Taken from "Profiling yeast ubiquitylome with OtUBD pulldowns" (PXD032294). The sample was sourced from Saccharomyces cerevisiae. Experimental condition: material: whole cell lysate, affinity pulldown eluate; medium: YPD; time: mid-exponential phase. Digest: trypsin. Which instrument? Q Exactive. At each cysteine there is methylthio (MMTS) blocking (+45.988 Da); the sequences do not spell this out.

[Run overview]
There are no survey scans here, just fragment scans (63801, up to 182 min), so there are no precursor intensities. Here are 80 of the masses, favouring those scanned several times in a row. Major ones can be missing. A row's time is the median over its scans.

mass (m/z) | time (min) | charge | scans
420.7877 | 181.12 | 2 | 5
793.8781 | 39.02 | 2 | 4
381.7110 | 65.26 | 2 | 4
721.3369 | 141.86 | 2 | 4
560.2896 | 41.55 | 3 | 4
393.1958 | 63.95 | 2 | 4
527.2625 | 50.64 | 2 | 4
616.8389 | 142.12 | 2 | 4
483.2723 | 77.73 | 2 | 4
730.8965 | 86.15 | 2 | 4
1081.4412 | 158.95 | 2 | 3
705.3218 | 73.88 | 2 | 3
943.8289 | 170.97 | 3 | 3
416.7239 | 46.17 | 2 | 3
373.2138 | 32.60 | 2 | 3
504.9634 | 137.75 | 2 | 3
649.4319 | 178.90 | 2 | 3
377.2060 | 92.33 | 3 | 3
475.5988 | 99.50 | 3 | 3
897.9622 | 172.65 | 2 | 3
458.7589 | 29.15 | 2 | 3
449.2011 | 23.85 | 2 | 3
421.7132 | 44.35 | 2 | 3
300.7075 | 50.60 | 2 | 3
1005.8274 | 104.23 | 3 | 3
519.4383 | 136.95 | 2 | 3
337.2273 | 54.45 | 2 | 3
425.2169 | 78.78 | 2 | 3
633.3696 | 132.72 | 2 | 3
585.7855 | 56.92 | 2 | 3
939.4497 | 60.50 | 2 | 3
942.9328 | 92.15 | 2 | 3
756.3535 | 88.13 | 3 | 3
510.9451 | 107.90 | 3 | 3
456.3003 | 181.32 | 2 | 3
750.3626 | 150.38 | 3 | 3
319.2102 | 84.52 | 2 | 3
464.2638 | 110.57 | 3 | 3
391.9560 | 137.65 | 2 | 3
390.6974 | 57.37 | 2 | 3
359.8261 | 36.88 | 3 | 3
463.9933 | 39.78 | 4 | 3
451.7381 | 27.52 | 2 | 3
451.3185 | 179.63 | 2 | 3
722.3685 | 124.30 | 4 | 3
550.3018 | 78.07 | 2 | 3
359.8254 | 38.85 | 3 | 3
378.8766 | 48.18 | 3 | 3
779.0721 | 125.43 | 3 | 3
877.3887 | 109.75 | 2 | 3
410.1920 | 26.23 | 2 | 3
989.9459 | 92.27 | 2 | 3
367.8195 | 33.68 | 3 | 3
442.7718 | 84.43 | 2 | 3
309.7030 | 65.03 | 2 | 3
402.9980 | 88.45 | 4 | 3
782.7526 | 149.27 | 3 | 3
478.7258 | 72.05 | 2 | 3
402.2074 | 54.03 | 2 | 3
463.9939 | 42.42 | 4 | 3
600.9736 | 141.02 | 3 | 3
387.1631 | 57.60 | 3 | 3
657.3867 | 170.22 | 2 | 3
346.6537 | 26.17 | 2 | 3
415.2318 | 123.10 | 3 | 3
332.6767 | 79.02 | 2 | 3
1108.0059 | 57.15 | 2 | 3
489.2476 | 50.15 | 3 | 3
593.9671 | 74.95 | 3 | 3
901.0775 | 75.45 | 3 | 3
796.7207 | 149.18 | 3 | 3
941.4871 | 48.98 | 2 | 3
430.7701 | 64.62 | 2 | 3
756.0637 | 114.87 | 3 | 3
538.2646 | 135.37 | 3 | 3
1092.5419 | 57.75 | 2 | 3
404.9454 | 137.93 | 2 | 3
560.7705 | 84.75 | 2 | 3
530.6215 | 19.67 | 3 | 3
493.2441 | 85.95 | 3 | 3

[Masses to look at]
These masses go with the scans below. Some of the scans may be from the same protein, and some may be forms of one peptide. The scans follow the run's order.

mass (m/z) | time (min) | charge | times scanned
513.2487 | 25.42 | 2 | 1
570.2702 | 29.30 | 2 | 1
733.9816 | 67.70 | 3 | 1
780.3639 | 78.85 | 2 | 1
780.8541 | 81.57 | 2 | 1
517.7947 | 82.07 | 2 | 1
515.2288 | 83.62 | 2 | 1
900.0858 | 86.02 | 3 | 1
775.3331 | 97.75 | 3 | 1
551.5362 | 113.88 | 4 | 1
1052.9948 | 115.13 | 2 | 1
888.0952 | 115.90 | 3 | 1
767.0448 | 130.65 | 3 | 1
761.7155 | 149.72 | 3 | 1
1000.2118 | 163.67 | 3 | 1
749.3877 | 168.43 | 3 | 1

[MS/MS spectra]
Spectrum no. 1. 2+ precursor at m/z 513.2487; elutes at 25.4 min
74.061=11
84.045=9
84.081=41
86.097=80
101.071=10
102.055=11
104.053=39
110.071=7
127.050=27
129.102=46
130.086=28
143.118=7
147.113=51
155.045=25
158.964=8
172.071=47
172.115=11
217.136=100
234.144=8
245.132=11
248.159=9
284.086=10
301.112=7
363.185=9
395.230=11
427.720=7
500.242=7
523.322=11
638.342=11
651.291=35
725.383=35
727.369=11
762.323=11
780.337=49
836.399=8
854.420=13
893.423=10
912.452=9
Peak annotations: 147.113 y1 +K; 248.159 y2 +T; 395.230 y3 +F; 523.322 y4 +K; 638.342 y5 +D; 725.383 y6 +S; 854.420 y7 +E; 427.720 y7^2; 172.071 b2 +GN; 301.112 b3 +E; 129.102 y1-H2O; 130.086 y1-NH3; 836.399 y7-H2O; 155.045 b2-NH3; 284.086 b3-NH3; 74.061 T immonium; 84.045 E-H2O immonium; 84.081 K-NH3 immonium; 102.055 E immonium
Proposed peptide: GNESDKFTK
Probability: 0.99

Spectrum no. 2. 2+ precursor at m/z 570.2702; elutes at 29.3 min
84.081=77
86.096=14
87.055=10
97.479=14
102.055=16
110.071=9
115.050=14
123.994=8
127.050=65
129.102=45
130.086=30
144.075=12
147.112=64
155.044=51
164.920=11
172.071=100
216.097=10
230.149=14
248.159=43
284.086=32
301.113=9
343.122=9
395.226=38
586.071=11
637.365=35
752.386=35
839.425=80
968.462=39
Compared with scan 1, this peptide measures about 114.04 Da heavier. Shared peaks include scan 1's b2, b3, y1, y2 and y3. Shifted by that mass: scan 1's y4 to 637.365, y5 to 752.386, y6 to 839.425, y7 to 968.462.
Peak annotations: 147.112 y1 +K; 248.159 y2 +T; 395.226 y3 +F; 637.365 y4 +K(gg); 752.386 y5 +D; 839.425 y6 +S; 968.462 y7 +E; 172.071 b2 +GN; 301.113 b3 +E; 129.102 y1-H2O; 130.086 y1-NH3; 230.149 y2-H2O; 155.044 b2-NH3; 284.086 b3-NH3; 144.075 a2; 84.081 K-NH3 immonium; 87.055 N immonium; 102.055 E immonium
Proposed peptide: GNESDK(gg)FTK
Probability: 0.90

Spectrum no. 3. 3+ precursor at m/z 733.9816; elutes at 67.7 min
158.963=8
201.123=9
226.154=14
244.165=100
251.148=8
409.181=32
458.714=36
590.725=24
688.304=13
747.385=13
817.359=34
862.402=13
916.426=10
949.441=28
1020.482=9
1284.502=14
Peak annotations: 244.165 y2 +PK; 747.385 y7; 862.402 y8 +D; 949.441 y9 +S; 1020.482 y10 +A; 1284.502 y12 +CD; 688.304 b6; 817.359 b7 +E; 409.181 b7^2; 916.426 b8 +V; 458.714 b8^2; 590.725 b10^2 +CD; 226.154 y2-H2O; 201.123 int SI
Proposed peptide: VGQHEHEVCDASDSTDSIPK
Probability: 0.90

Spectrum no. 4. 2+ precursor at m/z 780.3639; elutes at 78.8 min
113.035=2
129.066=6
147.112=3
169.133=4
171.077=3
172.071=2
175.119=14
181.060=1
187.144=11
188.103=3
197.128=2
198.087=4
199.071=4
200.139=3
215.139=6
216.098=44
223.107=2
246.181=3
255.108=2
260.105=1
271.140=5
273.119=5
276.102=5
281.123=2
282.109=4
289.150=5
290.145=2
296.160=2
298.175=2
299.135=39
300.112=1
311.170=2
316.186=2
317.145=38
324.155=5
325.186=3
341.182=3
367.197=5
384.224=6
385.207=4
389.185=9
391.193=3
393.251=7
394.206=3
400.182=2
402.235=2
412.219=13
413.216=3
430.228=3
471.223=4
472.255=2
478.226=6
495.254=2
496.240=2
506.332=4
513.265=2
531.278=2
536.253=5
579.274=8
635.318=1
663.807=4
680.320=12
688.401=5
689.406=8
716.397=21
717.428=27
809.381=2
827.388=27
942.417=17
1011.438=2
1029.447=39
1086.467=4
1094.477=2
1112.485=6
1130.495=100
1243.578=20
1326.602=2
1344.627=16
Peak annotations: 175.119 y1 +R; 290.145 y2 +D; 391.193 y3 +T; 478.226 y4 +S; 579.274 y5 +T; 680.320 y6 +T; 827.388 y7 +F; 942.417 y8 +D; 1029.447 y9 +S; 1130.495 y10 +T; 1243.578 y11 +I; 1344.627 y12 +T; 216.098 b2 +TN; 317.145 b3 +T; 430.228 b4 +I; 531.278 b5 +T; 273.119 y2-NH3; 809.381 y7-H2O; 1011.438 y9-H2O; 1112.485 y10-H2O; 663.807 y12-H2O^2; 198.087 b2-H2O; 199.071 b2-NH3; 299.135 b3-H2O; 412.219 b4-H2O; 513.265 b5-H2O; 188.103 a2; 289.150 a3; 402.235 a4; 187.144 int TI-CO; 197.128 int TI-H2O; 215.139 int TI; 298.175 int TIT-H2O; 316.186 int TIT
Proposed peptide: TNTITSDFTTSTDR
Probability: 0.99

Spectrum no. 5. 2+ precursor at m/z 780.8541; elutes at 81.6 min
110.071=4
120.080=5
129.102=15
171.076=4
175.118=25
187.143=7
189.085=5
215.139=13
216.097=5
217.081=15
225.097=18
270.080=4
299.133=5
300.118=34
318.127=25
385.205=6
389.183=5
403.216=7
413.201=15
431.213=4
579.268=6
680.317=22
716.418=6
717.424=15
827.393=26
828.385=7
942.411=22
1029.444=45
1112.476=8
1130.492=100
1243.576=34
Relative to scan 4, this peptide measures about 0.98 Da heavier. Shared peaks include scan 4's y1, y5, y6, y7, y8, y9, y10 and y11. Shifted by that mass: that scan's b2 to 217.081, b3 to 318.127, b4 to 431.213.
Peak annotations: 175.118 y1 +R; 579.268 y5; 680.317 y6 +T; 827.393 y7 +F; 942.411 y8 +D; 1029.444 y9 +S; 1130.492 y10 +T; 1243.576 y11 +I; 217.081 b2 +TN(deam); 318.127 b3 +T; 431.213 b4 +I; 1112.476 y10-H2O; 300.118 b3-H2O; 413.201 b4-H2O; 189.085 a2; 403.216 a4; 187.143 int TI-CO; 215.139 int TI; 120.080 F immonium
Proposed peptide: TN(deam)TITSDFTTSTDR
Probability: 0.95

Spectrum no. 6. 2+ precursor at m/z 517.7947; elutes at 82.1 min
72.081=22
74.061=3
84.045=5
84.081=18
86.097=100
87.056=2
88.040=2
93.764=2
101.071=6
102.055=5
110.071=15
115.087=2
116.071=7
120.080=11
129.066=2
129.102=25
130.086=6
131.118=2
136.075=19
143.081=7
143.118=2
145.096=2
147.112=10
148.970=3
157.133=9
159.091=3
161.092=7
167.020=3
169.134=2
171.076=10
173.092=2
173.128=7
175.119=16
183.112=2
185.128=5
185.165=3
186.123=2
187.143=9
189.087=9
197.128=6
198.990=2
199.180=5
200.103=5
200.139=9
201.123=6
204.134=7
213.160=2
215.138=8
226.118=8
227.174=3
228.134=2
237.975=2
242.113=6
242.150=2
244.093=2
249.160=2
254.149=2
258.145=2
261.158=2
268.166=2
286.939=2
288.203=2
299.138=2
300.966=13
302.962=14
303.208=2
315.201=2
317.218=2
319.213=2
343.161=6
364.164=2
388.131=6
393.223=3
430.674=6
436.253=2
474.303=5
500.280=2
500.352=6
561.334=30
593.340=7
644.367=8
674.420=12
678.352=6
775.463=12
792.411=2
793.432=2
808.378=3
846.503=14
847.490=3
Peak annotations: 175.119 y1 +R; 288.203 y2 +L; 474.303 y4 +SV; 561.334 y5 +S; 674.420 y6 +I; 775.463 y7 +T; 846.503 y8 +A; 189.087 b2 +ST; 171.076 b2-H2O; 242.113 b3-H2O; 343.161 b4-H2O; 161.092 a2; 145.096 int TA-CO; 173.092 int TA; 173.128 int IS-CO; 183.112 int IS-H2O; 185.165 int VL-CO; 187.143 int TI-CO; 197.128 int TI-H2O; 201.123 int IS; 213.160 int VL; 215.138 int TI; 72.081 V immonium; 74.061 T immonium; 86.097 L/I immonium
Proposed peptide: STATISSVLR
Probability: 0.99

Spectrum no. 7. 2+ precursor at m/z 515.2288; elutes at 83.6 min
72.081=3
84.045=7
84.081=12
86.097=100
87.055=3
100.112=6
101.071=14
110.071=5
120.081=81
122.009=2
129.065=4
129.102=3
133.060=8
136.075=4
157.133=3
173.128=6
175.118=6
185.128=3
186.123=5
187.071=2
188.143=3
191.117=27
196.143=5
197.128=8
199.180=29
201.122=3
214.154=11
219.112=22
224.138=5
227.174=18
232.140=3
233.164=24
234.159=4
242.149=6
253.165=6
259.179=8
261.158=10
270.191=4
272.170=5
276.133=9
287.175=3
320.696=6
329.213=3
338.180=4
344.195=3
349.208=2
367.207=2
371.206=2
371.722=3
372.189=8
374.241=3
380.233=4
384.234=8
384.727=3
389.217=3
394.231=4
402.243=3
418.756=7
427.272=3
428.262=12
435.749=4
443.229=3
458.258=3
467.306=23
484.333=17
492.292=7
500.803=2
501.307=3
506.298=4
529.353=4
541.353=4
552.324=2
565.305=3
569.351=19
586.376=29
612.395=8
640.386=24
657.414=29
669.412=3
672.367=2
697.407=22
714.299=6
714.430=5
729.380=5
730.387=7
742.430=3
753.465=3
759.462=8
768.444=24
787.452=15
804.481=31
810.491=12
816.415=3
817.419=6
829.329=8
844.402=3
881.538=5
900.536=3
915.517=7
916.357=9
Peak annotations: 175.118 y1 +R; 402.243 y3 +NL; 565.305 y4 +Y; 714.299 y5 +C; 829.329 y6 +D; 916.357 y7 +S; 201.122 b2 +LS; 270.191 y2-H2O; 384.234 y3-H2O; 173.128 a2; 86.097 L/I immonium; 87.055 N immonium; 136.075 Y immonium
Proposed peptide: LSDCYNLR
Probability: 0.99

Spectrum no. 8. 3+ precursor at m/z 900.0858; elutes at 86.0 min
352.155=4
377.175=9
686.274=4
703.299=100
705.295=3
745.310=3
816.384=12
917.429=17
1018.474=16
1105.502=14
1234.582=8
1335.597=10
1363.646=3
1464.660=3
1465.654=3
Peak annotations: 377.175 y3 +SDR; 703.299 y6 +PND; 352.155 y6^2; 816.384 y7 +I; 917.429 y8 +T; 1018.474 y9 +T; 1105.502 y10 +S; 1335.597 y12 +TE; 1464.660 y13 +E; 745.310 b6; 1363.646 b11; 686.274 y6-NH3; 1465.654 y13 iso1
Proposed peptide: GNESDK(gg)FTKIETESTTIPNDSDR
Probability: 0.35

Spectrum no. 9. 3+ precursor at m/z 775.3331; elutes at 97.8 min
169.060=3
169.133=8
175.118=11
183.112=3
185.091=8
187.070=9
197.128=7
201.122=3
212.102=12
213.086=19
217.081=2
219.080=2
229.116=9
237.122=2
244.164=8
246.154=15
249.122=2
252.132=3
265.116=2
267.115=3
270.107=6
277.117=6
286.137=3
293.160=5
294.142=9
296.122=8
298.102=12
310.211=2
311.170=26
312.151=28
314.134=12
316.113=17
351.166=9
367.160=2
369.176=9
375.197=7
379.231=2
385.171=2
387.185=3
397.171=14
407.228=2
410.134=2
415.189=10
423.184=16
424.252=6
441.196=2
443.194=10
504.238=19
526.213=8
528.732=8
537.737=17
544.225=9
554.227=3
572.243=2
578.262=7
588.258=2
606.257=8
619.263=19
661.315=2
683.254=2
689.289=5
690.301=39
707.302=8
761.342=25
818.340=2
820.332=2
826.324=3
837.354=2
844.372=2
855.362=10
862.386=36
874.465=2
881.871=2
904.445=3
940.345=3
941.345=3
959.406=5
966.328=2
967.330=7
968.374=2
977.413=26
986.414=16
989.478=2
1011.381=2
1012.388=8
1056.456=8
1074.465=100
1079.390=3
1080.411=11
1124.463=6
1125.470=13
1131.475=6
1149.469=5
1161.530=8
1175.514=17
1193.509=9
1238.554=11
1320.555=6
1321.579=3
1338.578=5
Peak annotations: 175.118 y1 +R; 246.154 y2 +A; 375.197 y3 +E; 504.238 y4 +E; 619.263 y5 +D; 690.301 y6 +A; 761.342 y7 +A; 862.386 y8 +T; 977.413 y9 +D; 1074.465 y10 +P; 537.737 y10^2; 1175.514 y11 +T; 588.258 y11^2; 1338.578 y12 +Y; 187.070 b2 +EG; 316.113 b3 +E; 544.225 b5 +VE; 855.362 b8 +PVD; 986.414 b9 +M; 1149.469 b10 +Y; 844.372 y8-H2O; 423.184 y8-NH3^2; 959.406 y9-H2O; 1056.456 y10-H2O; 528.732 y10-H2O^2; 1320.555 y12-H2O; 881.871 y16-H2O^2; 169.060 b2-H2O; 298.102 b3-H2O; 397.171 b4-H2O; 526.213 b5-H2O; 837.354 b8-H2O; 1131.475 b10-H2O; 169.133 int PV-CO; 185.091 int PD-CO; 197.128 int PV; 201.122 int EV-CO; 213.086 int PD; 217.081 int DT; 229.116 int EV; 237.122 int YT-CO; 265.116 int YT; 286.137 int GEV; 296.122 int TPD-H2O; 312.151 int PVD; 314.134 int TPD; 385.171 int PDTA; 410.134 int DMY; 441.196 int EPVD; 443.194 int PVDM; 606.257 int PVDMY; 707.302 int PVDMYT
Proposed peptide: EGEVEPVDMYTPDTAADEEAR
Probability: 0.99

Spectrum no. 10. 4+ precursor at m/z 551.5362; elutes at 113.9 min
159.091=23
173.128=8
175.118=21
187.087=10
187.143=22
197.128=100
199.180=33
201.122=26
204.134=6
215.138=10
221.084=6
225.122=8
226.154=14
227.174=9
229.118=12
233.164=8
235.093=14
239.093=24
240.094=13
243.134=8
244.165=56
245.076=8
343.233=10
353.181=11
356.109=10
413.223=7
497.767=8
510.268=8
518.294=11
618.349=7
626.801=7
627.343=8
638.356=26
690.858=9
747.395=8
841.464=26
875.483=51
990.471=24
Peak annotations: 244.165 y2 +PK; 510.268 y4 +EH; 638.356 y5 +K; 497.767 y8^2 +NEL; 626.801 y10^2 +EE; 690.858 y11^2 +K; 747.395 y12^2 +L; 225.122 b2 +(pyro)-QL; 353.181 b3 +Q; 226.154 y2-H2O; 197.128 a2
Proposed peptide: (pyro)-QLQEDILKEENELKEHPK
Probability: 0.99

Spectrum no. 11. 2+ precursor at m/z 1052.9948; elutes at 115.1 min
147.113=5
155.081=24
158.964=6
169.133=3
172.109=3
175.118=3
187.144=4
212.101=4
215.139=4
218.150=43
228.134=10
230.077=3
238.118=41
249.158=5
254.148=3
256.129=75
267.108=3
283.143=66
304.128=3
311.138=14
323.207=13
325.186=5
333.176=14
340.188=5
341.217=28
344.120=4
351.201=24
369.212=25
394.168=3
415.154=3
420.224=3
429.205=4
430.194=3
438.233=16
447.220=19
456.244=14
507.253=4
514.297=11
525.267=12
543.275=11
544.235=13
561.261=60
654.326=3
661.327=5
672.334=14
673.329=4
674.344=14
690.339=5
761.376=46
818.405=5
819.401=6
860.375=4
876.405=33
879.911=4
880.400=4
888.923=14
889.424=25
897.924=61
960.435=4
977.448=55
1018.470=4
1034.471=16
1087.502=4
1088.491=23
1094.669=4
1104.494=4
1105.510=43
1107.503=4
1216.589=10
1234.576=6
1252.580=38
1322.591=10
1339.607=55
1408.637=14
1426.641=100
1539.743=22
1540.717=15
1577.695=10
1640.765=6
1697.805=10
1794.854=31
Peak annotations: 147.113 y1 +K; 218.150 y2 +A; 333.176 y3 +D; 447.220 y4 +N; 561.261 y5 +N; 674.344 y6 +I; 761.376 y7 +S; 876.405 y8 +D; 977.448 y9 +T; 1105.510 y10 +Q; 1252.580 y11 +F; 1339.607 y12 +S; 1426.641 y13 +S; 1539.743 y14 +L; 1640.765 y15 +T; 1697.805 y16 +G; 1794.854 y17 +P; 897.924 y17^2; 311.138 b2 +FY; 429.205 y4-H2O; 430.194 y4-NH3; 544.235 y5-NH3; 960.435 y9-NH3; 1087.502 y10-H2O; 1088.491 y10-NH3; 1234.576 y11-H2O; 1322.591 y12-NH3; 1408.637 y13-H2O; 888.923 y17-H2O^2; 889.424 y17-NH3^2; 661.327 b6-H2O; 283.143 a2; 155.081 int PG; 187.144 int TL-CO; 215.139 int TL; 228.134 int IN; 230.077 int ND; 238.118 int PGT-H2O; 256.129 int PGT; 344.120 int NND; 369.212 int PGTL; 415.154 int NNDA; 456.244 int PGTLS; 543.275 int PGTLSS
Proposed peptide: FYPGTLSSFQTDSINNDAK
Probability: 0.99

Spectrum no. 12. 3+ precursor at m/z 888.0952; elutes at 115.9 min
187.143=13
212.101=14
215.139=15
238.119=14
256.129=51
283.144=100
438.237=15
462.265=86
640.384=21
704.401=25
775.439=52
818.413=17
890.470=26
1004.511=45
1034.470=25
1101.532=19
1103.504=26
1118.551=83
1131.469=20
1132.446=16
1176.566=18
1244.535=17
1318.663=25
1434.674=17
Peak annotations: 462.265 y4; 704.401 y5 +K(gg); 775.439 y6 +A; 890.470 y7 +D; 1004.511 y8 +N; 1118.551 y9 +N; 1318.663 y11 +SI; 1176.566 y21^2; 1101.532 y9-NH3; 283.144 a2; 187.143 int TL-CO; 215.139 int TL; 238.119 int PGT-H2O; 256.129 int PGT
Proposed peptide: FYPGTLSSFQTDSINNDAK(gg)SSLR
Probability: 0.40

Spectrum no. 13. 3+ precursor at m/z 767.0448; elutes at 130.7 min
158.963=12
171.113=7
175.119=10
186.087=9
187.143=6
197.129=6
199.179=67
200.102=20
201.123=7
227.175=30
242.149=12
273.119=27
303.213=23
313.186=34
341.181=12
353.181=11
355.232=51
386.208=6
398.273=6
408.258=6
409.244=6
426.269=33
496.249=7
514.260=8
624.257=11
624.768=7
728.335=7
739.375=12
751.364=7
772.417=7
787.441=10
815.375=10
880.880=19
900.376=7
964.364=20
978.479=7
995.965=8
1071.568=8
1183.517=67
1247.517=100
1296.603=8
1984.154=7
Peak annotations: 303.213 y2 +RK; 728.335 y5 +YM(ox)D; 815.375 y6 +S; 964.364 y7 +C; 1247.517 y10 +PSV; 624.257 y10^2; 880.880 y16^2; 227.175 b2 +LI; 355.232 b3 +Q; 426.269 b4 +A; 1183.517 y10-CH4SO; 1296.603 y11-CH4SO; 408.258 b4-H2O; 409.244 b4-NH3; 199.179 a2; 398.273 a4; 171.113 int LG; 186.087 int GQ; 200.102 int QA; 242.149 int IQ; 273.119 int SGQ; 313.186 int IQA
Proposed peptide: LIQALGASGQLPSVCSYM(ox)DRK
Probability: 0.55
Other possibilities: IIQALGASGQLPSVCSYM(ox)DRK 0.35

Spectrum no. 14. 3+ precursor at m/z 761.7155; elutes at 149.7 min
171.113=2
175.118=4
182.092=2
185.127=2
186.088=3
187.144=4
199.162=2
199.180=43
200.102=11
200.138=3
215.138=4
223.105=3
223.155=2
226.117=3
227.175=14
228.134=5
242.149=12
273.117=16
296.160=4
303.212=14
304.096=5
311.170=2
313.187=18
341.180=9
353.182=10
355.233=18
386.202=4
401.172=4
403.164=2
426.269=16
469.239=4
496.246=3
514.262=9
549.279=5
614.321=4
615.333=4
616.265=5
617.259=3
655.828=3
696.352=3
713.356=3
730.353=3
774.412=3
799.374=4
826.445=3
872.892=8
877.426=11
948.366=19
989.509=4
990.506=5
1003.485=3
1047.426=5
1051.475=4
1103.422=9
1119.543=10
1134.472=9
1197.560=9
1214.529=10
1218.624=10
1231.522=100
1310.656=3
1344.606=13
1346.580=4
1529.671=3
Peak annotations: 303.212 y2 +RK; 549.279 y4 +MD; 799.374 y6 +SY; 948.366 y7 +C; 1134.472 y9 +SV; 1231.522 y10 +P; 616.265 y10^2; 1344.606 y11 +L; 1529.671 y13 +GQ; 872.892 y16^2 +GAS; 227.175 b2 +LI; 355.233 b3 +Q; 426.269 b4 +A; 199.180 a2; 171.113 int LG; 185.127 int AL; 186.088 int GQ; 200.102 int QA; 242.149 int IQ; 273.117 int SGQ; 313.187 int IQA; 386.202 int SGQL
Proposed peptide: LIQALGASGQLPSVCSYMDRK
Probability: 0.60
Other possibilities: IIQALGASGQLPSVCSYMDRK 0.35

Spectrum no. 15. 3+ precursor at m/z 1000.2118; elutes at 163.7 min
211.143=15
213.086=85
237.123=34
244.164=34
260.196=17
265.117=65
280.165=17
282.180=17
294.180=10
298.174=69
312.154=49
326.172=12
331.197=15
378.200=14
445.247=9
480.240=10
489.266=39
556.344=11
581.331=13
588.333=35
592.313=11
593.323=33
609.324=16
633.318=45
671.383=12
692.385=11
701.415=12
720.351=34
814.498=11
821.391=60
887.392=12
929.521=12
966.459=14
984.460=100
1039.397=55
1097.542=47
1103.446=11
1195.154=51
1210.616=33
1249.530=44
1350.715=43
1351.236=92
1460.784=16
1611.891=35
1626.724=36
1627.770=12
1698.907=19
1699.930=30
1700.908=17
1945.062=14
Peak annotations: 260.196 y2 +LK; 489.266 y4 +ND; 588.333 y5 +V; 701.415 y6 +I; 814.498 y7 +I; 929.521 y8 +D; 1611.891 y14; 1698.907 y15 +S; 1945.062 y17 +FV; 1195.154 y21^2; 1350.715 y24^2 +PDV; 298.174 b3 +SPL; 609.324 b6 +PDV; 280.165 b3-H2O; 282.180 int PAI; 312.154 int PDV; 326.172 int LPD; 480.240 int PDVPA; 592.313 int PAIYF; 593.323 int PDVPAI
Proposed peptide: SPLPDVPAIYFVSPTKENIDIIVNDLK as its M+1 isotope
Probability: 0.90

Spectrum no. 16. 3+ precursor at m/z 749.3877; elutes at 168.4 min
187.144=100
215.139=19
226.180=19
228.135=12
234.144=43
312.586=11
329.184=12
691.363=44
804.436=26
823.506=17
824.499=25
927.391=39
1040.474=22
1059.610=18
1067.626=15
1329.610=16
Peak annotations: 234.144 y2 +SK; 691.363 y6; 804.436 y7 +L; 1059.610 y10 +AAL; 329.184 b3 +NTI; 927.391 b8; 1040.474 b9 +I; 1329.610 b12 +FAA; 187.144 int TI-CO; 215.139 int TI; 228.135 int NI
Proposed peptide: NTIDTHMNIFAALLSQLESK
Probability: 0.90

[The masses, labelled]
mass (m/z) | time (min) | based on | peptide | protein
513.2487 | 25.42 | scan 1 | GNESDKFTK | SAM3
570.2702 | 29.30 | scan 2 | GNESDK(gg)FTK | SAM3
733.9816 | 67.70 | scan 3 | VGQHEHEVCDASDSTDSIPK | TRS85
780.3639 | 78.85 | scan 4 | TNTITSDFTTSTDR | STE2
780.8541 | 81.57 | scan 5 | TN(deam)TITSDFTTSTDR | STE2
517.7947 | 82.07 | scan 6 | STATISSVLR | SLY1
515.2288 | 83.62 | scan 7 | LSDCYNLR | TRS85
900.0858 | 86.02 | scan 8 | GNESDK(gg)FTKIETESTTIPNDSDR (only a guess) | SAM3, if the peptide is right
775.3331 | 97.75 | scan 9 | EGEVEPVDMYTPDTAADEEAR | STE2
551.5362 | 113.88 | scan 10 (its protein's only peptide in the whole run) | (pyro)-QLQEDILKEENELKEHPK | VPS53 (rests on one peptide)
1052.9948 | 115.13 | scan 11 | FYPGTLSSFQTDSINNDAK | STE2
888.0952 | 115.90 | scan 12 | FYPGTLSSFQTDSINNDAK(gg)SSLR (only a guess) | STE2, if the peptide is right
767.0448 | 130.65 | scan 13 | LIQALGASGQLPSVCSYM(ox)DRK (I or L uncertain) | SAM3
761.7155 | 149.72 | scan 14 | LIQALGASGQLPSVCSYMDRK (I or L uncertain) | SAM3
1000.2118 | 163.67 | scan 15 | SPLPDVPAIYFVSPTKENIDIIVNDLK as its M+1 isotope | SLY1
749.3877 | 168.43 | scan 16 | NTIDTHMNIFAALLSQLESK | SLY1

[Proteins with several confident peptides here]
- Scans 1, 2, 13 and 14: 2 peptides of S-adenosylmethionine permease SAM3 (SAM3, Q08986). These scans cover residues 7-15 and 384-404 of its 587 residues. Scan 8 may belong here too.
- Scans 3 and 7: 2 peptides of Trafficking protein particle complex III-specific subunit 85 (TRS85, P46944). These scans cover residues 82-101 and 566-573 of its 698 residues.
- Scans 4, 5, 9 and 11: 3 peptides of Pheromone alpha factor receptor (STE2, D6VTK4). These scans cover residues 305-337 and 401-421 of its 431 residues. Scan 12 may belong here too.
- Scans 6, 15 and 16: 3 peptides of Protein SLY1 (SLY1, P22213). These scans cover residues 62-71, 91-117 and 395-414 of its 666 residues.